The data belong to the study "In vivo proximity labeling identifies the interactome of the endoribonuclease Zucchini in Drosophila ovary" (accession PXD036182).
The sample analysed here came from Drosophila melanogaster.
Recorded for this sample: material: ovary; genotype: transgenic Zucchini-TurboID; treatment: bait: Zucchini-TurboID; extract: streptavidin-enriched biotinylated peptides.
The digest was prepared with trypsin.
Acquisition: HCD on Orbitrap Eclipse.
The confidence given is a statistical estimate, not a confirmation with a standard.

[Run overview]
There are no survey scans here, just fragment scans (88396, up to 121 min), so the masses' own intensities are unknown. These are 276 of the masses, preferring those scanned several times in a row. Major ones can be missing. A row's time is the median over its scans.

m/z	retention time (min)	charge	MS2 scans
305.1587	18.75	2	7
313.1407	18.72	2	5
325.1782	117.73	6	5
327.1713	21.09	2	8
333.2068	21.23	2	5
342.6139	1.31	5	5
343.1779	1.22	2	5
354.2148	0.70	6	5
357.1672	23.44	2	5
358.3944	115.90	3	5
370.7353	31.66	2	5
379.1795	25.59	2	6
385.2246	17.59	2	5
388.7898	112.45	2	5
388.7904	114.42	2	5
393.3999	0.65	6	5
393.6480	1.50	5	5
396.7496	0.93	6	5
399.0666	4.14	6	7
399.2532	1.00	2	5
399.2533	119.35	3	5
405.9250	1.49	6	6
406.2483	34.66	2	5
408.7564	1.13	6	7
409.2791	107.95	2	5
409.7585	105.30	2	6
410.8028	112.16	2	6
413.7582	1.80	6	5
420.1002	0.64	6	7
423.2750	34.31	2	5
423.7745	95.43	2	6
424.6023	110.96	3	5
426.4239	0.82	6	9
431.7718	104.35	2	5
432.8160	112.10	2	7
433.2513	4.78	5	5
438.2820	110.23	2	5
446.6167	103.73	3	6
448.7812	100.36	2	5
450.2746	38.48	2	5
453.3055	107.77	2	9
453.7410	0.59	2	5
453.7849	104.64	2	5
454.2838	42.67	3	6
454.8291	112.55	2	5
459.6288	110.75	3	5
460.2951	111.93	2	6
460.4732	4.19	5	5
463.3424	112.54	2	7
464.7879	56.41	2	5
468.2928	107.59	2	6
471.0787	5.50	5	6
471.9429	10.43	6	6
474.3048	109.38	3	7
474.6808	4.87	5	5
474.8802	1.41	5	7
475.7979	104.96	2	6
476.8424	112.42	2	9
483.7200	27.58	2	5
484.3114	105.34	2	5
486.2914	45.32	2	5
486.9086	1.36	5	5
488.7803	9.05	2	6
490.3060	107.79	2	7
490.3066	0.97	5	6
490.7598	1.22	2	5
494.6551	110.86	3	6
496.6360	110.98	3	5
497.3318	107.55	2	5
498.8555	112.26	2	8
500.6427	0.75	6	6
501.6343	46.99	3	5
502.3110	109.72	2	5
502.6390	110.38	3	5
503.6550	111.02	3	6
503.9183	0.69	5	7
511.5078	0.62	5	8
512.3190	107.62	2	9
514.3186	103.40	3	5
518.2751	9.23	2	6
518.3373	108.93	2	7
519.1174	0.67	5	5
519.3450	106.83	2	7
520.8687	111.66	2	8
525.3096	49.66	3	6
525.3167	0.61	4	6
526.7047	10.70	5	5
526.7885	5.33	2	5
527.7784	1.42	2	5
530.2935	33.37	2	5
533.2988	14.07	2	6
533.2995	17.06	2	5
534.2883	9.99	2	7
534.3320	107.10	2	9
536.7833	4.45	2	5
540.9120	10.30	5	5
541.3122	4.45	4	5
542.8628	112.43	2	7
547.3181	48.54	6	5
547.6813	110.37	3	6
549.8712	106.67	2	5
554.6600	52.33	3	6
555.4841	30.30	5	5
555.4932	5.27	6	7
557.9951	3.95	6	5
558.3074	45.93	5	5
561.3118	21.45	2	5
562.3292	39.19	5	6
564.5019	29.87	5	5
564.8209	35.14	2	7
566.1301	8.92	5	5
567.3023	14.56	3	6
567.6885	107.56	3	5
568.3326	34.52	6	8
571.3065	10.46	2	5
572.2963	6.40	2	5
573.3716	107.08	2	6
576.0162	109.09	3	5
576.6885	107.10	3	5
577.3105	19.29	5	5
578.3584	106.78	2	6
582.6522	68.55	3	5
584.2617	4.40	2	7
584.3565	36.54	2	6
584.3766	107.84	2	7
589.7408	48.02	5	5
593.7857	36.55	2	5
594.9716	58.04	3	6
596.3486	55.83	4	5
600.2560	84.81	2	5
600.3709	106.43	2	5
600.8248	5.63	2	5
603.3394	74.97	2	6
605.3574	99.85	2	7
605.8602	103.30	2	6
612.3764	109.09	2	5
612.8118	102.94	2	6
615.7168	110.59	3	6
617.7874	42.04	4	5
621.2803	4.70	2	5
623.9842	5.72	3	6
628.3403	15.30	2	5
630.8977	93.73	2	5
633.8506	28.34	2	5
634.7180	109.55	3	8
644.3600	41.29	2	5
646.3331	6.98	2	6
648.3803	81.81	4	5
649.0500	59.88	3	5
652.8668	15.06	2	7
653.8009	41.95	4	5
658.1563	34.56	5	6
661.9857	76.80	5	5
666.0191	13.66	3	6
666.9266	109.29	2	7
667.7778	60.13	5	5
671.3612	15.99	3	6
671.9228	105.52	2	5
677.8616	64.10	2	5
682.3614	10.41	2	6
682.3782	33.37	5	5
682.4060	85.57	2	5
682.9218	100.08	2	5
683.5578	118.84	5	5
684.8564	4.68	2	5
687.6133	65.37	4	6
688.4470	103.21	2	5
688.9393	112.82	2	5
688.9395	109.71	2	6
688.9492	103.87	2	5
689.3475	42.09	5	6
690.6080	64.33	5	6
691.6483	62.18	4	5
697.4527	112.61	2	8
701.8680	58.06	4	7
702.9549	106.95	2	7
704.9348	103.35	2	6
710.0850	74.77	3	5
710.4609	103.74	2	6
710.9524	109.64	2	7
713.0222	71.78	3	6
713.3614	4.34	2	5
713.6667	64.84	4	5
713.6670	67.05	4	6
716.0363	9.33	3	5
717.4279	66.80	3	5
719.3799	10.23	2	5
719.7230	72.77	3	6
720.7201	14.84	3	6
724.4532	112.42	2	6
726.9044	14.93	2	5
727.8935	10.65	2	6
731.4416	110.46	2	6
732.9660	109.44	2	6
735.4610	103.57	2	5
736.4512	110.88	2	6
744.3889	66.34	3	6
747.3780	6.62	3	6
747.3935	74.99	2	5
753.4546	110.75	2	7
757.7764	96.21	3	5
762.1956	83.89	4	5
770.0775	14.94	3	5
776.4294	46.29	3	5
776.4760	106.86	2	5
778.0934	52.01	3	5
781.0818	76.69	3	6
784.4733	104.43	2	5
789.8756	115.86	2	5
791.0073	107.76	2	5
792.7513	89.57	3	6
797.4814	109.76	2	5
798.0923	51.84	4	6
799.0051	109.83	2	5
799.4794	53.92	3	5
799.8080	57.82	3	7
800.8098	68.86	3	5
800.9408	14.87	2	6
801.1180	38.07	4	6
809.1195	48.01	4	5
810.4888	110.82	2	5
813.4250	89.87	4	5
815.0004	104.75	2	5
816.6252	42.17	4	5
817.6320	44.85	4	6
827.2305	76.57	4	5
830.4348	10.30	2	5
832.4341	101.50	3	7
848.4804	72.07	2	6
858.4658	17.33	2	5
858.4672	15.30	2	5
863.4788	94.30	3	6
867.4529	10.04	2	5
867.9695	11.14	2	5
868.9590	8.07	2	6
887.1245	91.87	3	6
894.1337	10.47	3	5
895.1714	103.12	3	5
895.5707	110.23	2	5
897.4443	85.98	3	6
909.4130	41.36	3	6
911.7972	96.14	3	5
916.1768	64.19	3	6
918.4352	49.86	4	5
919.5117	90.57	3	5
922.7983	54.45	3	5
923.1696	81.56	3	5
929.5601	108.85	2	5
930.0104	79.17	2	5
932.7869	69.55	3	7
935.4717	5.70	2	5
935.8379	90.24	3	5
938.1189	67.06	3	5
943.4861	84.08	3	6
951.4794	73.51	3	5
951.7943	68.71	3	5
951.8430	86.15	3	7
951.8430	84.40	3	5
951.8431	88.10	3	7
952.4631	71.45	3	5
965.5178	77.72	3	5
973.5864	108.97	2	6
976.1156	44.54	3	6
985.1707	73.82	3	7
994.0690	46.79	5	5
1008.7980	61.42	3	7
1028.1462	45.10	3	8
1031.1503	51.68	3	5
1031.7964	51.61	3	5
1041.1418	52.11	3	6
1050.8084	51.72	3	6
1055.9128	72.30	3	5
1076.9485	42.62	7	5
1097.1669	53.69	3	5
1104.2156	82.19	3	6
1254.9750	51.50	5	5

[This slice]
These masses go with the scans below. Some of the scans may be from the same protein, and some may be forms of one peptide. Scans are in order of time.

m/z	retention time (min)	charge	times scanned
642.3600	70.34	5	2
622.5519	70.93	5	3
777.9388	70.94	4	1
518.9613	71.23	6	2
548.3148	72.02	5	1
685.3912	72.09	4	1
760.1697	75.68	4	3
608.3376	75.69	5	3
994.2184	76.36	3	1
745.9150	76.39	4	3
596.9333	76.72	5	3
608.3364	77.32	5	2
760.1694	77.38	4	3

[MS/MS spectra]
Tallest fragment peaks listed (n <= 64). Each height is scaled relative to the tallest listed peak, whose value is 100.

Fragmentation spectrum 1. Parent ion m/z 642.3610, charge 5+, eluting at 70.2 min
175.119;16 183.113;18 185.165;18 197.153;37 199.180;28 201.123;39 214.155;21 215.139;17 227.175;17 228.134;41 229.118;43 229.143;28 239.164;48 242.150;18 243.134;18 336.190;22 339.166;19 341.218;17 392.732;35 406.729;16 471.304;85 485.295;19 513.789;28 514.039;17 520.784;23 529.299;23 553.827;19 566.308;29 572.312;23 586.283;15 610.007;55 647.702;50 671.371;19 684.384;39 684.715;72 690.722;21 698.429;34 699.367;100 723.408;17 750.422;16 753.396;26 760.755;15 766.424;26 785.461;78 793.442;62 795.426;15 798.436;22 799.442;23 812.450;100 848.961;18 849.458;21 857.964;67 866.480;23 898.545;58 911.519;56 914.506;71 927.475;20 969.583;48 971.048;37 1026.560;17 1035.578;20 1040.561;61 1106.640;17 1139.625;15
Peaks accounted for: 175.12 = y1 +R, 471.30 = y4 +PKA, 698.43 = y6 +NL, 785.46 = y7 +S, 898.55 = y8 +L, 969.58 = y9 +A, 485.30 = y9^2+, 1106.64 = y10 +H, 553.83 = y10^2+, 793.44 = y14^2+, 529.30 = y14^3+, 857.96 = y15^2+ +E, 572.31 = y15^3+, 914.51 = y16^2+ +L, 610.01 = y16^3+, 971.05 = y17^2+ +L, 647.70 = y17^3+, 723.41 = y19^3+ +VQ, 766.42 = y20^3+ +E, 799.44 = y21^3+ +V, 229.12 = b2 +LD, 586.28 = b5 +DKN, 699.37 = b6 +L, 812.45 = b7 +L, 406.73 = b7^2+, 911.52 = b8 +V, 1040.56 = b9 +E, 520.78 = b9^2+, 1139.63 = b10 +V, 848.96 = y15-H2O^2+, 849.46 = y15-NH3^2+, 1026.56 = y18-NH3^2+, 795.43 = b7-NH3, 201.12 = a2, 671.37 = a6, 199.18 = int LL-CO, 214.16 = int QL-CO, 215.14 = int LE-CO, 227.18 = int LL, 228.13 = int NL, 242.15 = int QL, 243.13 = int LE, 341.22 = int NLL
Best candidate: LDDKNLLVEVQLLESKTYHALSNLPKAR
Probability: 0.99

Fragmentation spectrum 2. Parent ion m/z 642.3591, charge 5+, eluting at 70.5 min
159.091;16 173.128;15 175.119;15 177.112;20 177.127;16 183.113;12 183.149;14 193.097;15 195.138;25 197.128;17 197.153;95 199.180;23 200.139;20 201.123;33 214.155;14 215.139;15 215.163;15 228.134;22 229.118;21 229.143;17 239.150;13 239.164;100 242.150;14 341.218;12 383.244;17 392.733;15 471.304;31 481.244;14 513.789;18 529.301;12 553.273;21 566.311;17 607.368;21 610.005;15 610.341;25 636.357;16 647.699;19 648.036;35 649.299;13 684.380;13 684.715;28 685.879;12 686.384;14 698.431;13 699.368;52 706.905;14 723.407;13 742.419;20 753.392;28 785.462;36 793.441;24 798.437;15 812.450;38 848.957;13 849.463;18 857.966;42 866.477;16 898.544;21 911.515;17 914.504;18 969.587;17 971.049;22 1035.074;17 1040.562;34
The same precursor as scan 1 and at about the same time. Shared peaks include that scan's y14^2+, y14^3+, y15^2+, y16^2+, y16^3+, y17^2+, y17^3+ and y19^3+.
Peaks accounted for: 175.12 = y1 +R, 471.30 = y4 +PKA, 698.43 = y6 +NL, 785.46 = y7 +S, 898.54 = y8 +L, 969.59 = y9 +A, 685.88 = y12^2+ +TYH, 793.44 = y14^2+ +SK, 529.30 = y14^3+, 857.97 = y15^2+ +E, 914.50 = y16^2+ +L, 610.01 = y16^3+, 971.05 = y17^2+ +L, 647.70 = y17^3+, 1035.07 = y18^2+ +Q, 723.41 = y19^3+ +V, 229.12 = b2 +LD, 699.37 = b6, 812.45 = b7 +L, 911.52 = b8 +V, 1040.56 = b9 +E, 848.96 = y15-H2O^2+, 201.12 = a2, 341.22 = int NLL, 610.34 = y16^3+ M+1, 648.04 = y17^3+ M+1, 686.38 = y12^2+ M+1, 849.46 = y15-H2O^2+ M+1
Best candidate: LDDKNLLVEVQLLESKTYHALSNLPKAR
Probability: 0.99

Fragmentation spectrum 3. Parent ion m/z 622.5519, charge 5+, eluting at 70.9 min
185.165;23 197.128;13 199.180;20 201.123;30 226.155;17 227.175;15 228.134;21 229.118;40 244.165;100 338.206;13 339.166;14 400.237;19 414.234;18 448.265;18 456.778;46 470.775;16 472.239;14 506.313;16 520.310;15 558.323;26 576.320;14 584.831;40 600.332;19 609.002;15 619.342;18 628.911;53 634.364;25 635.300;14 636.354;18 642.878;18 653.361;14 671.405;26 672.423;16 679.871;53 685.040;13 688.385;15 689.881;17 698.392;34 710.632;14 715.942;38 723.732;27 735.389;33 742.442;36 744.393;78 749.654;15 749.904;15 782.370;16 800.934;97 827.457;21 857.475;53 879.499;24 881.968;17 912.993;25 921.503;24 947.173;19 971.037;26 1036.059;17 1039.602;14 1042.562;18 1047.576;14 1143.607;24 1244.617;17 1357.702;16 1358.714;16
Peaks accounted for: 244.17 = y2 +PK, 558.32 = y5 +SNL, 671.41 = y6 +L, 742.44 = y7 +A, 879.50 = y8 +H, 1042.56 = y9 +Y, 1143.61 = y10 +T, 636.35 = y11^2+ +K, 679.87 = y12^2+ +S, 744.39 = y13^2+ +E, 800.93 = y14^2+ +L, 857.48 = y15^2+ +L, 921.50 = y16^2+ +Q, 971.04 = y17^2+ +V, 723.73 = y19^3+ +VE, 472.24 = b4, 600.33 = b5 +K, 827.46 = b7 +NL, 414.23 = b7^2+, 470.78 = b8^2+ +L, 1039.60 = b9 +V, 520.31 = b9^2+, 584.83 = b10^2+ +E, 634.36 = b11^2+ +V, 698.39 = b12^2+ +Q, 226.16 = y2-H2O, 735.39 = y13-H2O^2+, 912.99 = y16-NH3^2+, 576.32 = b10-NH3^2+, 689.88 = b12-NH3^2+, 199.18 = int LL-CO, 201.12 = int LS, 227.18 = int LL, 228.13 = int NL, 229.12 = int LD
Best candidate: KLDDKNLLVEVQLLESKTYHALSNLPK
Probability: 0.99

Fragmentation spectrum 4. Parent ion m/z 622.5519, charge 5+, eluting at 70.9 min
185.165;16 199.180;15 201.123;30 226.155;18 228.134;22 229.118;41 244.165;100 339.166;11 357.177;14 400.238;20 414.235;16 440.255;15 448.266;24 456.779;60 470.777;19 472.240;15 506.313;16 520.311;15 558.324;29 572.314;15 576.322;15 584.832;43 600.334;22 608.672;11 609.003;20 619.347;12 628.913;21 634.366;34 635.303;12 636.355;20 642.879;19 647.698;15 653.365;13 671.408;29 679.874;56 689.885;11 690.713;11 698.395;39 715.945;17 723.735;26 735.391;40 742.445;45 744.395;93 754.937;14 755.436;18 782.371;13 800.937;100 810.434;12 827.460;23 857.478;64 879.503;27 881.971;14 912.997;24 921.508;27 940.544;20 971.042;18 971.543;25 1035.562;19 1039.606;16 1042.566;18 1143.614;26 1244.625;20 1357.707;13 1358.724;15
Same precursor as scan 3 and at about the same time. Recurring here: scan 3's y11^2+, y12^2+, y13^2+, y14^2+, y15^2+, y16^2+, y17^2+ and y19^3+.
Peaks accounted for: 244.17 = y2 +PK, 558.32 = y5 +SNL, 671.41 = y6 +L, 742.45 = y7 +A, 879.50 = y8 +H, 440.26 = y8^2+, 1042.57 = y9 +Y, 1143.61 = y10 +T, 572.31 = y10^2+, 636.36 = y11^2+ +K, 679.87 = y12^2+ +S, 744.40 = y13^2+ +E, 800.94 = y14^2+ +L, 857.48 = y15^2+ +L, 921.51 = y16^2+ +Q, 971.04 = y17^2+ +V, 647.70 = y17^3+, 1035.56 = y18^2+ +E, 690.71 = y18^3+, 723.74 = y19^3+ +V, 472.24 = b4, 600.33 = b5 +K, 827.46 = b7 +NL, 414.24 = b7^2+, 940.54 = b8 +L, 470.78 = b8^2+, 1039.61 = b9 +V, 520.31 = b9^2+, 584.83 = b10^2+ +E, 634.37 = b11^2+ +V, 698.40 = b12^2+ +Q, 754.94 = b13^2+ +L, 226.16 = y2-H2O, 735.39 = y13-H2O^2+, 913.00 = y16-NH3^2+, 810.43 = b7-NH3, 576.32 = b10-NH3^2+, 689.89 = b12-NH3^2+, 201.12 = int LS, 228.13 = int NL, 229.12 = int LD, 339.17 = int EVQ-H2O, 357.18 = int EVQ, 755.44 = b13^2+ M+1, 971.54 = y17^2+ M+1
Best candidate: KLDDKNLLVEVQLLESKTYHALSNLPK
Probability: 0.99

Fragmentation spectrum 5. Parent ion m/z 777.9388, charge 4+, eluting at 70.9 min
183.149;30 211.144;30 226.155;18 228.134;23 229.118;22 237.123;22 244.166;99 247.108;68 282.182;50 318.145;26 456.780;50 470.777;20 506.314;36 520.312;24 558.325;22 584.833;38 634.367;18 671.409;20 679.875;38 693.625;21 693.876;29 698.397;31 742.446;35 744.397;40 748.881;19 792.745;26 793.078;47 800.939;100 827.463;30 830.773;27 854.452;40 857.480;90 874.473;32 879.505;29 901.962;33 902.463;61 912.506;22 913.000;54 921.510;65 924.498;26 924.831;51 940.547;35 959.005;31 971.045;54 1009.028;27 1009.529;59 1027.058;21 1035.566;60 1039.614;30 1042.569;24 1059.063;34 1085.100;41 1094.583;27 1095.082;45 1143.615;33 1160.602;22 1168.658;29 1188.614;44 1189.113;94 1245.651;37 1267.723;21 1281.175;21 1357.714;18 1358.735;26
Same neutral mass as scan 3, in a different charge state and at about the same time. Shared peaks include scan 3's y9, y10, y12^2+, y13^2+, y14^2+, y15^2+, y16^2+ and y17^2+.
Peaks accounted for: 244.17 = y2 +PK, 558.33 = y5 +SNL, 671.41 = y6 +L, 742.45 = y7 +A, 879.51 = y8 +H, 1042.57 = y9 +Y, 1143.62 = y10 +T, 1358.74 = y12 +SK, 679.88 = y12^2+, 744.40 = y13^2+ +E, 800.94 = y14^2+ +L, 857.48 = y15^2+ +L, 921.51 = y16^2+ +Q, 971.05 = y17^2+ +V, 1035.57 = y18^2+ +E, 1085.10 = y19^2+ +V, 827.46 = b7, 940.55 = b8 +L, 470.78 = b8^2+, 1039.61 = b9 +V, 520.31 = b9^2+, 1168.66 = b10 +E, 584.83 = b10^2+, 1267.72 = b11 +V, 634.37 = b11^2+, 698.40 = b12^2+ +Q, 226.16 = y2-H2O, 912.51 = y16-H2O^2+, 913.00 = y16-NH3^2+, 1027.06 = y18-NH3^2+, 183.15 = int LP-CO, 211.14 = int LP, 228.13 = int NL, 229.12 = int LD
Best candidate: KLDDKNLLVEVQLLESKTYHALSNLPK
Probability: 0.99

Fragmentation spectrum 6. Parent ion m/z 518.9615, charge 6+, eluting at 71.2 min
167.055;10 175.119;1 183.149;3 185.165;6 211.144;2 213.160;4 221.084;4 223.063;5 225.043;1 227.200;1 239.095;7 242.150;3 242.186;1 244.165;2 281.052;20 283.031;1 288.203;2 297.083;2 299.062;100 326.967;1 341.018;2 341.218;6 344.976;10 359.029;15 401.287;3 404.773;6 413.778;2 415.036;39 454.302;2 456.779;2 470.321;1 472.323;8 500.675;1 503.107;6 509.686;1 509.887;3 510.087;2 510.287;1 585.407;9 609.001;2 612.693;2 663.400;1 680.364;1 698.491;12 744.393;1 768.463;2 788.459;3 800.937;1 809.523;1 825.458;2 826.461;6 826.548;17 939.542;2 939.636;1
The same neutral mass as scan 5, in a different charge state and at about the same time. Shared peaks include scan 5's y2, y13^2+ and y14^2+.
Peaks accounted for: 244.17 = y2 +PK, 744.39 = y13^2+, 800.94 = y14^2+ +L, 242.19 = b2 +KL
Best candidate: KLDDKNLLVEVQLLESKTYHALSNLPK
Probability: 0.60
Alternative assignments: other, 0.40
Looks chimeric with: VLQLLAILR/2 at m/z 519.86, with 175.12 = y1, 213.16 = b2, 288.20 = y2, 341.22 = b3, 401.29 = y3, 454.30 = b4, 472.32 = y4, 585.41 = y5, 698.49 = y6, 826.55 = y7, 939.64 = y8

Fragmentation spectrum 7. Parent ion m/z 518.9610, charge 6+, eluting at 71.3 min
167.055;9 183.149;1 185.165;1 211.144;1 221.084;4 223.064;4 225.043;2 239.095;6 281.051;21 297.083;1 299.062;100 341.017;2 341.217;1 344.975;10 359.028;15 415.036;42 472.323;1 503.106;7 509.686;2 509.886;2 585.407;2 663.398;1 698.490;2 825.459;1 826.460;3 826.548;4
Peaks accounted for: -
Best candidate: KLDDKNLLVEVQLLESKTYHALSNLPK
Probability: 0.60
Alternative assignments: other, 0.40
Looks chimeric with: VLQLLAILR/2 at m/z 519.86, with 341.22 = b3, 472.32 = y4, 585.41 = y5, 698.49 = y6, 826.55 = y7

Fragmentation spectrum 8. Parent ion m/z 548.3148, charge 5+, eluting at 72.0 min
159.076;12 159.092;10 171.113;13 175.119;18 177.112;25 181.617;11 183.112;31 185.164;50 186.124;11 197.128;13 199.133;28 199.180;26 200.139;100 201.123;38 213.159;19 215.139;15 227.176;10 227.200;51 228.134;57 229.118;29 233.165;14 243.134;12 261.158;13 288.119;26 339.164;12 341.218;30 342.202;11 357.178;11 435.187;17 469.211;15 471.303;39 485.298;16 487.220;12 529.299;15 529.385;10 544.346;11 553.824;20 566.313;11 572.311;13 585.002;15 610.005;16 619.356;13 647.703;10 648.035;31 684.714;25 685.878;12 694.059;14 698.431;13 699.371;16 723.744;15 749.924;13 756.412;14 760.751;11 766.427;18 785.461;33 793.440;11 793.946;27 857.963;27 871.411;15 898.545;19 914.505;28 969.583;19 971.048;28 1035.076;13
Peaks accounted for: 175.12 = y1 +R, 471.30 = y4 +PKA, 698.43 = y6 +NL, 785.46 = y7 +S, 898.55 = y8 +L, 969.58 = y9 +A, 485.30 = y9^2+, 553.82 = y10^2+ +H, 685.88 = y12^2+ +TY, 749.92 = y13^2+ +K, 793.44 = y14^2+ +S, 529.30 = y14^3+, 857.96 = y15^2+ +E, 572.31 = y15^3+, 914.51 = y16^2+ +L, 610.01 = y16^3+, 971.05 = y17^2+ +L, 647.70 = y17^3+, 1035.08 = y18^2+ +Q, 766.43 = y20^3+ +EV, 228.13 = b2 +NL, 341.22 = b3 +L, 200.14 = a2, 183.11 = int LS-H2O, 185.16 = int LV-CO, 199.18 = int LL-CO, 201.12 = int LS, 213.16 = int LV, 215.14 = int LE-CO, 227.18 = int LL, 229.12 = int VE, 243.13 = int LE, 339.16 = int EVQ-H2O, 342.20 = int LVE, 357.18 = int EVQ, 648.04 = y17^3+ M+1, 793.95 = y14^2+ M+1
Best candidate: NLLVEVQLLESKTYHALSNLPKAR at M+1
Probability: 0.99

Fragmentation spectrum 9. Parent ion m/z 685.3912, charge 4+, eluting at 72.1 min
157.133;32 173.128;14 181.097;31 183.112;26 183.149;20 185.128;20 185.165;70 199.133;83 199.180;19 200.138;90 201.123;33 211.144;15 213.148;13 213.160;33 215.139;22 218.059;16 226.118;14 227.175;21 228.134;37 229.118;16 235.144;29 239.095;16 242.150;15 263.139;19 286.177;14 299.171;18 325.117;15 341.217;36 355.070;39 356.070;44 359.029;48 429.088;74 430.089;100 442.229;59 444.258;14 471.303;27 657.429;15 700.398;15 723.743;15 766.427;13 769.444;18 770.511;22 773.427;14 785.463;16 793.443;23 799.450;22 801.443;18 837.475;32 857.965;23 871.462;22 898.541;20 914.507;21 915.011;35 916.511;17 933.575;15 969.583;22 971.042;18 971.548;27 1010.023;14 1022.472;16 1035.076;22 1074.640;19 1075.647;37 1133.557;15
Peaks accounted for: 471.30 = y4, 785.46 = y7 +SNL, 898.54 = y8 +L, 969.58 = y9 +A, 793.44 = y14^2+, 857.97 = y15^2+ +E, 914.51 = y16^2+ +L, 971.04 = y17^2+ +L, 1035.08 = y18^2+ +Q, 766.43 = y20^3+ +EV, 799.45 = y21^3+ +V, 228.13 = b2 +NL, 341.22 = b3 +L, 200.14 = a2, 915.01 = y16^2+ M+1, 971.55 = y17^2+ M+1
Best candidate: NLLVEVQLLESKTYHALSNLPKAR at M+2
Probability: 0.99

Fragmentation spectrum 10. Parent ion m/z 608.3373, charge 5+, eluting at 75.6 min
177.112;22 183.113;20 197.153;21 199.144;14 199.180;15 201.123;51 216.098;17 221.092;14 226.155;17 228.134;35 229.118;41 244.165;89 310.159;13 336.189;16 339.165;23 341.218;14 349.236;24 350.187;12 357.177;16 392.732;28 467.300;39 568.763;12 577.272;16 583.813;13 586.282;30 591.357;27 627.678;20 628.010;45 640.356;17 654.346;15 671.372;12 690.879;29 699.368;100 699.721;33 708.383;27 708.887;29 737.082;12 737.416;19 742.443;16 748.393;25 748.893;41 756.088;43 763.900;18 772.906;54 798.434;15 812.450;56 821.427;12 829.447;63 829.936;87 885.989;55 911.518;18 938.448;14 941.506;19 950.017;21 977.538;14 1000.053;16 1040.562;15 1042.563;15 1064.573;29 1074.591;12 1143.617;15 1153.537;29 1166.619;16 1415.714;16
Compared with scan 3, the neutral mass is about 71.07 Da lighter. Recurring here: that scan's y2, y7, y9 and y10.
Peaks accounted for: 244.17 = y2 +PK, 742.44 = y7, 1042.56 = y9 +YH, 1143.62 = y10 +T, 708.38 = y12^2+ +SK[+57.0215], 772.91 = y13^2+ +E, 829.45 = y14^2+ +L, 885.99 = y15^2+ +L, 950.02 = y16^2+ +Q, 229.12 = b2 +LD, 586.28 = b5 +DKN, 699.37 = b6 +L, 350.19 = b6^2+, 812.45 = b7 +L, 911.52 = b8 +V, 1040.56 = b9 +E, 226.16 = y2-H2O, 763.90 = y13-H2O^2+, 941.51 = y16-NH3^2+, 201.12 = a2, 671.37 = a6, 228.13 = int NL, 339.17 = int EVQ-H2O, 341.22 = int NLL, 357.18 = int EVQ, 708.89 = y12^2+ M+1
Best candidate: LDDKNLLVEVQLLESK[+57.0215]TYHALSNLPK
Probability: 0.70
Alternative assignments: other, 0.30

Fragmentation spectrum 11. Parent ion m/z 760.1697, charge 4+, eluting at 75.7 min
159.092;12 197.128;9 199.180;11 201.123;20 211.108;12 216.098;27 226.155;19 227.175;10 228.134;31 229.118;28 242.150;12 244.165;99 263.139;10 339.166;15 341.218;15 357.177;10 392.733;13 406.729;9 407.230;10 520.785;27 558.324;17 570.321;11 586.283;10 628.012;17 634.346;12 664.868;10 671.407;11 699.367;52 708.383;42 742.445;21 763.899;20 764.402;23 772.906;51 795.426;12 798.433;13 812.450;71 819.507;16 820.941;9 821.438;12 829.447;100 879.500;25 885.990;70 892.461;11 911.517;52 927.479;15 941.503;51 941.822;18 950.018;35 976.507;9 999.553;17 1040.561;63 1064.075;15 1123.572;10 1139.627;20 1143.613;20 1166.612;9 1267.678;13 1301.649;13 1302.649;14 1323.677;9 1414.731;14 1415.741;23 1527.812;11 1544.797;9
Compared with scan 3, this peptide measures about 71.07 Da lighter. Recurring here: that scan's y2, y5, y6, y7, y8 and y10.
Peaks accounted for: 244.17 = y2 +PK, 558.32 = y5 +SNL, 671.41 = y6 +L, 742.45 = y7 +A, 879.50 = y8 +H, 1143.61 = y10 +TY, 664.87 = y11^2+ +K[+57.0215], 708.38 = y12^2+ +S, 1544.80 = y13 +E, 772.91 = y13^2+, 829.45 = y14^2+ +L, 885.99 = y15^2+ +L, 950.02 = y16^2+ +Q, 999.55 = y17^2+ +V, 1064.08 = y18^2+ +E, 229.12 = b2 +LD, 586.28 = b5 +DKN, 699.37 = b6 +L, 812.45 = b7 +L, 406.73 = b7^2+, 911.52 = b8 +V, 1040.56 = b9 +E, 520.79 = b9^2+, 1139.63 = b10 +V, 570.32 = b10^2+, 1267.68 = b11 +Q, 634.35 = b11^2+, 226.16 = y2-H2O, 763.90 = y13-H2O^2+, 820.94 = y14-NH3^2+, 941.50 = y16-NH3^2+, 211.11 = b2-H2O, 795.43 = b7-NH3, 201.12 = a2, 199.18 = int LL-CO, 227.18 = int LL, 228.13 = int NL, 242.15 = int QL, 339.17 = int EVQ-H2O, 341.22 = int NLL, 357.18 = int EVQ, 764.40 = y13-H2O^2+ M+1, 821.44 = y14-NH3^2+ M+1
Best candidate: LDDKNLLVEVQLLESK[+57.0215]TYHALSNLPK
Probability: 0.90

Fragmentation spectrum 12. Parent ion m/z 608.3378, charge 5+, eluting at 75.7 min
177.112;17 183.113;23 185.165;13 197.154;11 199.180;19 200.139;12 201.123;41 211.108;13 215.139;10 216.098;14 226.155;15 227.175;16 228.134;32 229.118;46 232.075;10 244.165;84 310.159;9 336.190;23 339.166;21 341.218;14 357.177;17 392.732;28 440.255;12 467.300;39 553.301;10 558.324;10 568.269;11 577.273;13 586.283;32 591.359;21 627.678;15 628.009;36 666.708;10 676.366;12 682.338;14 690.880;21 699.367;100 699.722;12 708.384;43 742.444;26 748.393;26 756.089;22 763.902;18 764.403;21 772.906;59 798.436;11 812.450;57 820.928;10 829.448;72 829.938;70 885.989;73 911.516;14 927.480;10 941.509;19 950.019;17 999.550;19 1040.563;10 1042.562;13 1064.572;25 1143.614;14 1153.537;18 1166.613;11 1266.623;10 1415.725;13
The same neutral mass as scan 11, in a different charge state and at about the same time. Recurring here: scan 11's y7, y10, y12^2+, y13^2+, y14^2+, y15^2+, y16^2+ and y17^2+.
Peaks accounted for: 244.17 = y2 +PK, 558.32 = y5 +SNL, 742.44 = y7 +AL, 440.26 = y8^2+ +H, 1042.56 = y9 +Y, 1143.61 = y10 +T, 708.38 = y12^2+ +SK[+57.0215], 772.91 = y13^2+ +E, 829.45 = y14^2+ +L, 553.30 = y14^3+, 885.99 = y15^2+ +L, 950.02 = y16^2+ +Q, 999.55 = y17^2+ +V, 666.71 = y17^3+, 229.12 = b2 +LD, 586.28 = b5 +DKN, 699.37 = b6 +L, 812.45 = b7 +L, 911.52 = b8 +V, 1040.56 = b9 +E, 226.16 = y2-H2O, 763.90 = y13-H2O^2+, 820.93 = y14-NH3^2+, 941.51 = y16-NH3^2+, 211.11 = b2-H2O, 568.27 = b5-H2O, 682.34 = b6-NH3, 201.12 = a2, 199.18 = int LL-CO, 200.14 = int NL-CO, 227.18 = int LL, 228.13 = int NL, 339.17 = int EVQ-H2O, 341.22 = int NLL, 357.18 = int EVQ, 764.40 = y13-H2O^2+ M+1
Best candidate: LDDKNLLVEVQLLESK[+57.0215]TYHALSNLPK
Probability: 0.70
Alternative assignments: other, 0.30

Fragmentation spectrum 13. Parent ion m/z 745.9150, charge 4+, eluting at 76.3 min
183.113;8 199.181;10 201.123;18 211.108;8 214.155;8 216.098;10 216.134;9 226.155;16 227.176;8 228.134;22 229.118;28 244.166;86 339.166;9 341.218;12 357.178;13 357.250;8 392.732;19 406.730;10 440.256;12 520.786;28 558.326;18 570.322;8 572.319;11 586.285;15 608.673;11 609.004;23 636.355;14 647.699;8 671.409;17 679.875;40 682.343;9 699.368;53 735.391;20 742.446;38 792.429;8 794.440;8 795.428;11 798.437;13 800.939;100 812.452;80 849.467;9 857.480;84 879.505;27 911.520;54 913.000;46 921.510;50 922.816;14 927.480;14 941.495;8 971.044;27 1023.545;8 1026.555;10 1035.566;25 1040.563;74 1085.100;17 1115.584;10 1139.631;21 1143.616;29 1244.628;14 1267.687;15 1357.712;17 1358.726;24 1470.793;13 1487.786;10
Relative to scan 11, this peptide measures about 57.02 Da lighter. Recurring here: scan 11's b10^2+, b11, y2, y5, y6, y7, y8 and y10. Shifted by that mass, divided by the ion's charge: scan 11's y11^2+ to 636.36, y12^2+ to 679.88, y13 to 1487.79, y14^2+ to 800.94, y15^2+ to 857.48.
Peaks accounted for: 244.17 = y2 +PK, 357.25 = y3 +L, 558.33 = y5 +SN, 671.41 = y6 +L, 742.45 = y7 +A, 879.51 = y8 +H, 440.26 = y8^2+, 1143.62 = y10 +TY, 636.36 = y11^2+ +K, 679.88 = y12^2+ +S, 1487.79 = y13 +E, 800.94 = y14^2+ +L, 857.48 = y15^2+ +L, 921.51 = y16^2+ +Q, 971.04 = y17^2+ +V, 647.70 = y17^3+, 1035.57 = y18^2+ +E, 1085.10 = y19^2+ +V, 229.12 = b2 +LD, 586.29 = b5 +DKN, 699.37 = b6 +L, 812.45 = b7 +L, 406.73 = b7^2+, 911.52 = b8 +V, 1040.56 = b9 +E, 520.79 = b9^2+, 1139.63 = b10 +V, 570.32 = b10^2+, 1267.69 = b11 +Q, 226.16 = y2-H2O, 735.39 = y13-H2O^2+, 792.43 = y14-NH3^2+, 913.00 = y16-NH3^2+, 1026.56 = y18-H2O^2+, 211.11 = b2-H2O, 682.34 = b6-NH3, 794.44 = b7-H2O, 795.43 = b7-NH3, 1023.55 = b9-NH3, 201.12 = a2, 199.18 = int LL-CO, 216.13 = int SK, 227.18 = int LL, 228.13 = int NL, 339.17 = int EVQ-H2O, 341.22 = int NLL, 357.18 = int EVQ
Best candidate: LDDKNLLVEVQLLESKTYHALSNLPK
Probability: 0.99

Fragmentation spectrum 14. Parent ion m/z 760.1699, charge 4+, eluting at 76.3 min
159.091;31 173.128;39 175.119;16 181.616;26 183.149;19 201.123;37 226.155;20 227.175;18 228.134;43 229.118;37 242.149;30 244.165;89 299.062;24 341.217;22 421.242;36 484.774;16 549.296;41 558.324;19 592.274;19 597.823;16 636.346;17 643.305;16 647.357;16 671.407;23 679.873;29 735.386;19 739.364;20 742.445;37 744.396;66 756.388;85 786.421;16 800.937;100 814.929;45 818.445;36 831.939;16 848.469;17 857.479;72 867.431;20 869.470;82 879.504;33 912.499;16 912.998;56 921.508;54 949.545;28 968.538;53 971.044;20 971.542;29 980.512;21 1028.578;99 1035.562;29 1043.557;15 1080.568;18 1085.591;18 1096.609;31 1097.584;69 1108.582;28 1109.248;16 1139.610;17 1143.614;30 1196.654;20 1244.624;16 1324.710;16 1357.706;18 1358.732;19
The same precursor as scan 11. A modification may sit on another residue here, which would move the fragments between the two sites. The peaks in common include that scan's b2, y2, y5, y6, y7, y8 and y10.
Peaks accounted for: 244.17 = y2 +PK, 558.32 = y5 +SNL, 671.41 = y6 +L, 742.45 = y7 +A, 879.50 = y8 +H, 1143.61 = y10 +TY, 1358.73 = y12 +SK, 679.87 = y12^2+, 744.40 = y13^2+ +E, 800.94 = y14^2+ +L, 857.48 = y15^2+ +L, 921.51 = y16^2+ +Q, 971.04 = y17^2+ +V, 1035.56 = y18^2+ +E, 229.12 = b2 +LD, 643.31 = b5 +DK[+57.0215]N, 756.39 = b6 +L, 869.47 = b7 +L, 968.54 = b8 +V, 484.77 = b8^2+, 1097.58 = b9 +E, 549.30 = b9^2+, 1196.65 = b10 +V, 1324.71 = b11 +Q, 226.16 = y2-H2O, 735.39 = y13-H2O^2+, 848.47 = y15-H2O^2+, 912.50 = y16-H2O^2+, 913.00 = y16-NH3^2+, 739.36 = b6-NH3, 1139.61 = b19-H2O^2+, 201.12 = a2, 227.18 = int LL, 228.13 = int NL, 242.15 = int QL, 341.22 = int NLL, 971.54 = y17^2+ M+1
Best candidate: LDDK[+57.0215]NLLVEVQLLESKTYHALSNLPK
Probability: 0.60
Alternative assignments: LDD[+57.0215]KNLLVEVQLLESKTYHALSNLPK, 0.10; other, 0.30
The peaks do not settle the modification site.

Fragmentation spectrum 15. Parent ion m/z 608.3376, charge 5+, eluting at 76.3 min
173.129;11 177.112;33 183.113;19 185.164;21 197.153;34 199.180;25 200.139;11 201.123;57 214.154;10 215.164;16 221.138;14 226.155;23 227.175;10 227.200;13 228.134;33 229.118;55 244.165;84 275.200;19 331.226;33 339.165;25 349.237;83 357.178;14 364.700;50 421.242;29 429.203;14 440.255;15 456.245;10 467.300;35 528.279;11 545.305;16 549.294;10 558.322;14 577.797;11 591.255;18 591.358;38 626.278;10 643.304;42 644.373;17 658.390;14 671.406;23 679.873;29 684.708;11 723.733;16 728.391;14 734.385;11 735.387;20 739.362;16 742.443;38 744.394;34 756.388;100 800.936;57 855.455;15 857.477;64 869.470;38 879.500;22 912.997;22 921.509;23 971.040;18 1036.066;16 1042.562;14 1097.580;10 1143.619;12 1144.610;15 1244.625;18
Same neutral mass as scan 11, in a different charge state. A modification may sit on another residue here, which would move the fragments between the two sites. Shared peaks include that scan's y2, y5, y6, y7, y8 and y10.
Peaks accounted for: 244.17 = y2 +PK, 558.32 = y5 +SNL, 671.41 = y6 +L, 742.44 = y7 +A, 879.50 = y8 +H, 440.26 = y8^2+, 1042.56 = y9 +Y, 1143.62 = y10 +T, 679.87 = y12^2+ +SK, 744.39 = y13^2+ +E, 800.94 = y14^2+ +L, 857.48 = y15^2+ +L, 921.51 = y16^2+ +Q, 971.04 = y17^2+ +V, 723.73 = y19^3+ +VE, 643.30 = b5, 756.39 = b6 +L, 869.47 = b7 +L, 1097.58 = b9 +VE, 549.29 = b9^2+, 226.16 = y2-H2O, 735.39 = y13-H2O^2+, 913.00 = y16-NH3^2+, 626.28 = b5-NH3, 739.36 = b6-NH3, 728.39 = a6, 173.13 = int LS-CO, 183.11 = int LS-H2O, 199.18 = int LL-CO, 200.14 = int NL-CO, 201.12 = int LS, 227.18 = int LL, 228.13 = int NL, 229.12 = int VE, 339.17 = int EVQ-H2O, 357.18 = int EVQ, 456.25 = int VEVQ
Best candidate: [+57.0215]-LDDKNLLVEVQLLESKTYHALSNLPK
Probability: 0.55
Alternative assignments: LDDK[+57.0215]NLLVEVQLLESKTYHALSNLPK, 0.15; other, 0.30
The peaks do not settle the modification site.

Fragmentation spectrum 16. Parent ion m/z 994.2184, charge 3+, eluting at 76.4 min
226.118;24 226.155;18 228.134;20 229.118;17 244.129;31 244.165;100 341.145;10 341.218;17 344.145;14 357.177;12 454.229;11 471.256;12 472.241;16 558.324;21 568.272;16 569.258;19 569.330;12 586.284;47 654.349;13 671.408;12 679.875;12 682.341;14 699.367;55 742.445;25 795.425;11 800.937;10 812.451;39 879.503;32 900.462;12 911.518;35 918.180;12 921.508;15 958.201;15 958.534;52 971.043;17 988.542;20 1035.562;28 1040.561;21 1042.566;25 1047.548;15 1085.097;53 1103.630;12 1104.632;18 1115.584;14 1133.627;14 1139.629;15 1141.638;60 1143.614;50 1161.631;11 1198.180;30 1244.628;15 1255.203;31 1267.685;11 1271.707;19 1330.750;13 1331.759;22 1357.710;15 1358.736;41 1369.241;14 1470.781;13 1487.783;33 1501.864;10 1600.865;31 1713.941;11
Same neutral mass as scan 13, at another charge and at about the same time. Recurring here: scan 13's y10, y12^2+, y13, y14^2+, y16^2+, y17^2+, y18^2+ and y19^2+.
Peaks accounted for: 244.17 = y2 +PK, 558.32 = y5 +SNL, 671.41 = y6 +L, 742.45 = y7 +A, 879.50 = y8 +H, 1042.57 = y9 +Y, 1143.61 = y10 +T, 1271.71 = y11 +K, 1358.74 = y12 +S, 679.88 = y12^2+, 1487.78 = y13 +E, 1600.87 = y14 +L, 800.94 = y14^2+, 1713.94 = y15 +L, 921.51 = y16^2+ +Q, 971.04 = y17^2+ +V, 1035.56 = y18^2+ +E, 1085.10 = y19^2+ +V, 1141.64 = y20^2+ +L, 1198.18 = y21^2+ +L, 1255.20 = y22^2+ +N, 918.18 = y24^3+ +DK, 229.12 = b2 +LD, 344.15 = b3 +D, 472.24 = b4 +K, 586.28 = b5 +N, 699.37 = b6 +L, 812.45 = b7 +L, 911.52 = b8 +V, 1040.56 = b9 +E, 1139.63 = b10 +V, 1267.69 = b11 +Q, 1369.24 = b24^2+, 226.16 = y2-H2O, 454.23 = b4-H2O, 568.27 = b5-H2O, 569.26 = b5-NH3, 682.34 = b6-NH3, 795.43 = b7-NH3, 988.54 = precursor-NH3^3+, 228.13 = int NL, 244.13 = int DK, 341.22 = int NLL, 357.18 = int EVQ, 471.26 = int DKNL
Best candidate: LDDKNLLVEVQLLESKTYHALSNLPK
Probability: 0.99

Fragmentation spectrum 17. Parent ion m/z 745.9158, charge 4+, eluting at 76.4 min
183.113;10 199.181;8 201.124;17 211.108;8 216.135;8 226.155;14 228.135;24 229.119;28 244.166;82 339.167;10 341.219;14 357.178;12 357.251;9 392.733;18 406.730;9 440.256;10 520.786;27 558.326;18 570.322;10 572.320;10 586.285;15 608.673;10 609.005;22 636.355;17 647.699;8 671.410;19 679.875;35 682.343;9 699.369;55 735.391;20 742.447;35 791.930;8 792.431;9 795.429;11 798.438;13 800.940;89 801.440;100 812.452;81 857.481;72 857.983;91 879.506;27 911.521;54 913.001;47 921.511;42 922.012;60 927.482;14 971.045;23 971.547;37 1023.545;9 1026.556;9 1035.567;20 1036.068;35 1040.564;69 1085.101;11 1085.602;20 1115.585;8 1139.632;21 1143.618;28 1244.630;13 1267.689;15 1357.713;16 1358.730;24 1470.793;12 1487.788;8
Same neutral mass as scan 16, in a different charge state and at about the same time. Recurring here: that scan's y10, y12^2+, y13, y14^2+, y16^2+, y17^2+, y18^2+ and y19^2+.
Peaks accounted for: 244.17 = y2 +PK, 357.25 = y3 +L, 558.33 = y5 +SN, 671.41 = y6 +L, 742.45 = y7 +A, 879.51 = y8 +H, 440.26 = y8^2+, 1143.62 = y10 +TY, 636.36 = y11^2+ +K, 679.88 = y12^2+ +S, 1487.79 = y13 +E, 800.94 = y14^2+ +L, 857.48 = y15^2+ +L, 921.51 = y16^2+ +Q, 971.05 = y17^2+ +V, 647.70 = y17^3+, 1035.57 = y18^2+ +E, 1085.10 = y19^2+ +V, 229.12 = b2 +LD, 586.29 = b5 +DKN, 699.37 = b6 +L, 812.45 = b7 +L, 406.73 = b7^2+, 911.52 = b8 +V, 1040.56 = b9 +E, 520.79 = b9^2+, 1139.63 = b10 +V, 570.32 = b10^2+, 1267.69 = b11 +Q, 226.16 = y2-H2O, 735.39 = y13-H2O^2+, 791.93 = y14-H2O^2+, 792.43 = y14-NH3^2+, 913.00 = y16-NH3^2+, 1026.56 = y18-H2O^2+, 211.11 = b2-H2O, 682.34 = b6-NH3, 795.43 = b7-NH3, 1023.55 = b9-NH3, 201.12 = a2, 216.14 = int SK, 228.14 = int NL, 339.17 = int EVQ-H2O, 341.22 = int NLL, 357.18 = int EVQ, 801.44 = y14^2+ M+1, 857.98 = y15^2+ M+1, 922.01 = y16^2+ M+1, 971.55 = y17^2+ M+1, 1036.07 = y18^2+ M+1, 1085.60 = y19^2+ M+1
Best candidate: LDDKNLLVEVQLLESKTYHALSNLPK
Probability: 0.99

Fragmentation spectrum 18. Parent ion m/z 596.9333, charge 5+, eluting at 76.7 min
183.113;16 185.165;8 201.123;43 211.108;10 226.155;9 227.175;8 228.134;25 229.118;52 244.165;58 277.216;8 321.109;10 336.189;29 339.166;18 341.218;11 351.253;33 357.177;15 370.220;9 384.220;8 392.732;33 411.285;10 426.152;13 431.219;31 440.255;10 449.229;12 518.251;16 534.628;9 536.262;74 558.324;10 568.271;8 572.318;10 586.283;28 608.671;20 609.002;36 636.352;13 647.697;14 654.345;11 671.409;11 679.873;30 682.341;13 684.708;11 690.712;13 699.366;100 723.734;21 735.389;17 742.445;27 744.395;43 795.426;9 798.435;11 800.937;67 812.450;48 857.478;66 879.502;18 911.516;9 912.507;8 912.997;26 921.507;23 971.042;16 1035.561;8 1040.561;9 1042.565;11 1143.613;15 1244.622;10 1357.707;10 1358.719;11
The same neutral mass as scan 13, at another charge and at about the same time. Shared peaks include that scan's y11^2+, y12^2+, y14^2+, y15^2+, y16^2+, y17^2+, y17^3+ and y18^2+.
Peaks accounted for: 244.17 = y2 +PK, 558.32 = y5 +SNL, 671.41 = y6 +L, 742.45 = y7 +A, 879.50 = y8 +H, 440.26 = y8^2+, 1042.57 = y9 +Y, 1143.61 = y10 +T, 636.35 = y11^2+ +K, 679.87 = y12^2+ +S, 744.40 = y13^2+ +E, 800.94 = y14^2+ +L, 857.48 = y15^2+ +L, 921.51 = y16^2+ +Q, 971.04 = y17^2+ +V, 647.70 = y17^3+, 1035.56 = y18^2+ +E, 690.71 = y18^3+, 723.73 = y19^3+ +V, 229.12 = b2 +LD, 586.28 = b5 +DKN, 699.37 = b6 +L, 812.45 = b7 +L, 911.52 = b8 +V, 1040.56 = b9 +E, 226.16 = y2-H2O, 735.39 = y13-H2O^2+, 912.51 = y16-H2O^2+, 913.00 = y16-NH3^2+, 211.11 = b2-H2O, 568.27 = b5-H2O, 682.34 = b6-NH3, 795.43 = b7-NH3, 201.12 = a2, 227.18 = int LL, 228.13 = int NL, 339.17 = int EVQ-H2O, 341.22 = int NLL, 357.18 = int EVQ
Best candidate: LDDKNLLVEVQLLESKTYHALSNLPK
Probability: 0.99

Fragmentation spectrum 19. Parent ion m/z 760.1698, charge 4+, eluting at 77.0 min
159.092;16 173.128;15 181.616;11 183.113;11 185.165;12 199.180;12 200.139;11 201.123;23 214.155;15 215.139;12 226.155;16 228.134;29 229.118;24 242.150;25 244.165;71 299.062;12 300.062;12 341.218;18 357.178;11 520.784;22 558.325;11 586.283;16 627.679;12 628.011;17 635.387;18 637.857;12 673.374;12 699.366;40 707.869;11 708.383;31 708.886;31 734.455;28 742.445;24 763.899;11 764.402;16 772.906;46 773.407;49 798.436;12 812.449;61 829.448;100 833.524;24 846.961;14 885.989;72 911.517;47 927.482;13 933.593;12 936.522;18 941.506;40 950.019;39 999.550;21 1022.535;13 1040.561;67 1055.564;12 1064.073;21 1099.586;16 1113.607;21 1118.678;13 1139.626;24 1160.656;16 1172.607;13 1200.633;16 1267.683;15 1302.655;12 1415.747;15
The same precursor as scan 11. A modification may sit on another residue here, which would move the fragments between the two sites. The peaks in common include that scan's y7, y12^2+, y13^2+, y14^2+, y15^2+, y16^2+, y17^2+ and y18^2+.
Peaks accounted for: 244.17 = y2 +PK, 558.33 = y5 +SNL, 742.45 = y7 +AL, 936.52 = y8 +H[+57.0215], 1099.59 = y9 +Y, 1200.63 = y10 +T, 708.38 = y12^2+ +SK, 772.91 = y13^2+ +E, 829.45 = y14^2+ +L, 885.99 = y15^2+ +L, 950.02 = y16^2+ +Q, 999.55 = y17^2+ +V, 1064.07 = y18^2+ +E, 1113.61 = y19^2+ +V, 229.12 = b2 +LD, 586.28 = b5 +DKN, 699.37 = b6 +L, 812.45 = b7 +L, 911.52 = b8 +V, 1040.56 = b9 +E, 520.78 = b9^2+, 1139.63 = b10 +V, 1267.68 = b11 +Q, 226.16 = y2-H2O, 763.90 = y13-H2O^2+, 941.51 = y16-NH3^2+, 1055.56 = y18-NH3^2+, 846.96 = b15-NH3^2+, 201.12 = a2, 200.14 = int NL-CO, 214.16 = int QL-CO, 228.13 = int NL, 242.15 = int QL, 341.22 = int NLL, 357.18 = int EVQ, 708.89 = y12^2+ M+1, 764.40 = y13-H2O^2+ M+1, 773.41 = y13^2+ M+1
Best candidate: LDDKNLLVEVQLLESKTYH[+57.0215]ALSNLPK
Probability: 0.90

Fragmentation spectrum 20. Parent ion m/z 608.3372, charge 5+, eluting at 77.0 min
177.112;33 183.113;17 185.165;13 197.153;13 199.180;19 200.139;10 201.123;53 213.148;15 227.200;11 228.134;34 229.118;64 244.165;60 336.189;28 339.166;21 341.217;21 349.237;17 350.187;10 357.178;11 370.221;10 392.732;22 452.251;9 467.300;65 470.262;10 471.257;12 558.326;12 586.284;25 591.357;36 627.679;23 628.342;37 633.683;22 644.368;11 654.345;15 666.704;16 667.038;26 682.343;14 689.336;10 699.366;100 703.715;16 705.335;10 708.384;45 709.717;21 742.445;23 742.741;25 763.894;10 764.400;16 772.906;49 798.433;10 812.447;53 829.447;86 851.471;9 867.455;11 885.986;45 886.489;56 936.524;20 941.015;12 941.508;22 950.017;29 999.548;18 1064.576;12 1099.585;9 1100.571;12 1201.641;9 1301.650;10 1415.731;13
Same neutral mass as scan 11, at another charge. A modification may sit on another residue here, which would move the fragments between the two sites. Recurring here: that scan's y5, y7, y12^2+, y13^2+, y14^2+, y15^2+, y16^2+ and y17^2+.
Peaks accounted for: 244.17 = y2 +PK, 558.33 = y5 +SNL, 742.45 = y7 +AL, 936.52 = y8 +H[+57.0215], 1099.59 = y9 +Y, 708.38 = y12^2+ +SKT, 772.91 = y13^2+ +E, 829.45 = y14^2+ +L, 885.99 = y15^2+ +L, 950.02 = y16^2+ +Q, 633.68 = y16^3+, 999.55 = y17^2+ +V, 666.70 = y17^3+, 709.72 = y18^3+ +E, 742.74 = y19^3+ +V, 229.12 = b2 +LD, 586.28 = b5 +DKN, 699.37 = b6 +L, 350.19 = b6^2+, 812.45 = b7 +L, 763.89 = y13-H2O^2+, 764.40 = y13-NH3^2+, 941.02 = y16-H2O^2+, 941.51 = y16-NH3^2+, 682.34 = b6-NH3, 201.12 = a2, 200.14 = int NL-CO, 228.13 = int NL, 339.17 = int EVQ-H2O, 341.22 = int NLL, 357.18 = int EVQ, 470.26 = int EVQL, 471.26 = int DKNL, 667.04 = y17^3+ M+1, 886.49 = y15^2+ M+1
Best candidate: LDDKNLLVEVQLLESKTYH[+57.0215]ALSNLPK
Probability: 0.90

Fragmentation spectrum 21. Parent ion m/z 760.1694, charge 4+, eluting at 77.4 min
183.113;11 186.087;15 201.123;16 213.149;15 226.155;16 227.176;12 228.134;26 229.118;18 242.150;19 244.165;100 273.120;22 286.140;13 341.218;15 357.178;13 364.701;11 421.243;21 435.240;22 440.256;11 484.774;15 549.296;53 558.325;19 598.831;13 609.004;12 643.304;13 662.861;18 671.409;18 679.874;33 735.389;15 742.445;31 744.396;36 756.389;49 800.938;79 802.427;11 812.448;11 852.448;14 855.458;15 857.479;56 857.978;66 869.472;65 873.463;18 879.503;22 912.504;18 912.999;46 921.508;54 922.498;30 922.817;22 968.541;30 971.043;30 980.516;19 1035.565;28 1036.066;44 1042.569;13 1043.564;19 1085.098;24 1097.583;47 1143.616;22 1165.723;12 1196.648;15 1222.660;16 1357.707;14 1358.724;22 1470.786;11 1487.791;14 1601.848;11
Peaks accounted for: 244.17 = y2 +PK, 558.33 = y5 +SNL, 671.41 = y6 +L, 742.45 = y7 +A, 879.50 = y8 +H, 440.26 = y8^2+, 1042.57 = y9 +Y, 1143.62 = y10 +T, 679.87 = y12^2+ +SK, 1487.79 = y13 +E, 744.40 = y13^2+, 800.94 = y14^2+ +L, 857.48 = y15^2+ +L, 921.51 = y16^2+ +Q, 971.04 = y17^2+ +V, 1035.57 = y18^2+ +E, 1085.10 = y19^2+ +V, 229.12 = b2 +LD, 643.30 = b5 +DK[+57.0215]N, 756.39 = b6 +L, 869.47 = b7 +L, 435.24 = b7^2+, 968.54 = b8 +V, 484.77 = b8^2+, 1097.58 = b9 +E, 549.30 = b9^2+, 1196.65 = b10 +V, 598.83 = b10^2+, 662.86 = b11^2+ +Q, 226.16 = y2-H2O, 735.39 = y13-H2O^2+, 912.50 = y16-H2O^2+, 913.00 = y16-NH3^2+, 852.45 = b7-NH3, 201.12 = a2, 227.18 = int LL, 228.13 = int NL, 242.15 = int QL, 341.22 = int NLL, 357.18 = int EVQ, 857.98 = y15^2+ M+1, 1036.07 = y18^2+ M+1
Best candidate: LDDK[+57.0215]NLLVEVQLLESKTYHALSNLPK
Probability: 0.45
Alternative assignments: LD[+57.0215]DKNLLVEVQLLESKTYHALSNLPK, 0.05; LDD[+57.0215]KNLLVEVQLLESKTYHALSNLPK, 0.05; other, 0.45
The peaks do not settle the modification site.

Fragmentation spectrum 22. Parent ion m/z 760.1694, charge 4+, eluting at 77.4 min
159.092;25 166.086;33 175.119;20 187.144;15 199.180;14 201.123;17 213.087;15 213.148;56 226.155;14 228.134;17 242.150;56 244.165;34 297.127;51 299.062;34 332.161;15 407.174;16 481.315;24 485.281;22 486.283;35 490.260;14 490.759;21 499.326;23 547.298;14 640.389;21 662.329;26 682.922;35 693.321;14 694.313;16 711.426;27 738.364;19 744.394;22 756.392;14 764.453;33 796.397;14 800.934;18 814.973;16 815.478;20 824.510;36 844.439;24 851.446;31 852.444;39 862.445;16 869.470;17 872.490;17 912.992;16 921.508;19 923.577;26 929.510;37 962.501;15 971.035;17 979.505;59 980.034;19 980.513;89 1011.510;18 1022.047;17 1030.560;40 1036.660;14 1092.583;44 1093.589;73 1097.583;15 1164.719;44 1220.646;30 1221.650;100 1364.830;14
Peaks accounted for: 244.17 = y2 +PK, 744.39 = y13^2+, 800.93 = y14^2+ +L, 921.51 = y16^2+ +QL, 971.04 = y17^2+ +V, 756.39 = b6, 869.47 = b7 +L, 1097.58 = b9 +VE, 226.16 = y2-H2O, 912.99 = y16-NH3^2+, 852.44 = b7-NH3
Best candidate: [+57.0215]-LDDKNLLVEVQLLESKTYHALSNLPK
Probability: 0.30
Alternative assignments: LDDK[+57.0215]NLLVEVQLLESKTYHALSNLPK, 0.10; other, 0.60
The peaks do not settle the modification site.

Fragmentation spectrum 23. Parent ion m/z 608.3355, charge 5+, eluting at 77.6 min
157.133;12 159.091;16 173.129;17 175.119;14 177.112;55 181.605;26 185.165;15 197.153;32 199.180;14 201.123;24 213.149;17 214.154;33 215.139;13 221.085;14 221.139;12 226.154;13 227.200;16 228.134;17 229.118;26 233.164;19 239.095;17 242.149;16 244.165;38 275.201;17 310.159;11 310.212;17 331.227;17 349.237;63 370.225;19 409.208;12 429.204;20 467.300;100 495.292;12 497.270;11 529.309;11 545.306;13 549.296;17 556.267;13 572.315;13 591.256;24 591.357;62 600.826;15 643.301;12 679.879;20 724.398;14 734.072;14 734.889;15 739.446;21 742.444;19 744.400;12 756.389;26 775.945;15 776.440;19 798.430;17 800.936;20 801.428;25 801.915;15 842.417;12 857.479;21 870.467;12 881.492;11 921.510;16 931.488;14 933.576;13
Peaks accounted for: 244.17 = y2 +PK, 742.44 = y7, 572.32 = y10^2+ +TYH, 679.88 = y12^2+ +SK, 744.40 = y13^2+ +E, 800.94 = y14^2+ +L, 857.48 = y15^2+ +L, 921.51 = y16^2+ +Q, 643.30 = b5, 756.39 = b6 +L, 549.30 = b9^2+ +LVE, 775.95 = b13^2+, 226.15 = y2-H2O, 776.44 = b13^2+ M+1
Best candidate: [+57.0215]-LDDKNLLVEVQLLESKTYHALSNLPK
Probability: 0.20
Alternative assignments: LDDK[+57.0215]NLLVEVQLLESKTYHALSNLPK, 0.15; other, 0.65
The peaks do not settle the modification site.

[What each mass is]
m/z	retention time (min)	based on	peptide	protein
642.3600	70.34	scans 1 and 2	LDDKNLLVEVQLLESKTYHALSNLPKAR	Rpn6
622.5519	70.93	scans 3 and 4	KLDDKNLLVEVQLLESKTYHALSNLPK	Rpn6
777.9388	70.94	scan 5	KLDDKNLLVEVQLLESKTYHALSNLPK	Rpn6
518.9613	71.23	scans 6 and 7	KLDDKNLLVEVQLLESKTYHALSNLPK (uncertain)	Rpn6, if the peptide is right
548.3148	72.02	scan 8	NLLVEVQLLESKTYHALSNLPKAR at M+1	Rpn6
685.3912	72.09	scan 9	NLLVEVQLLESKTYHALSNLPKAR at M+2	Rpn6
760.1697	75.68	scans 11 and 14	LDDKNLLVEVQLLESK[+57.0215]TYHALSNLPK	Rpn6
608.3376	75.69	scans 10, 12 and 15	LDDKNLLVEVQLLESK[+57.0215]TYHALSNLPK (uncertain)	Rpn6, if the peptide is right
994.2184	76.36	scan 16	LDDKNLLVEVQLLESKTYHALSNLPK	Rpn6
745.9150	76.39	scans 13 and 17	LDDKNLLVEVQLLESKTYHALSNLPK	Rpn6
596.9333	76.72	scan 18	LDDKNLLVEVQLLESKTYHALSNLPK	Rpn6
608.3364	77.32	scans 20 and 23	LDDKNLLVEVQLLESKTYH[+57.0215]ALSNLPK	Rpn6
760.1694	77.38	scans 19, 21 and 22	LDDKNLLVEVQLLESKTYH[+57.0215]ALSNLPK	Rpn6

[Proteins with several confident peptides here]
- Scans 1, 2, 3, 4, 5, 8, 9, 11, 13, 16, 17, 18, 19 and 20: 4 peptides of 26S proteasome non-ATPase regulatory subunit 11 (Rpn6, Q7KLV9). These scans cover residues 159-187 of its 422 residues. Scans 6, 7, 10, 12, 14, 15, 21, 22 and 23 may belong here too.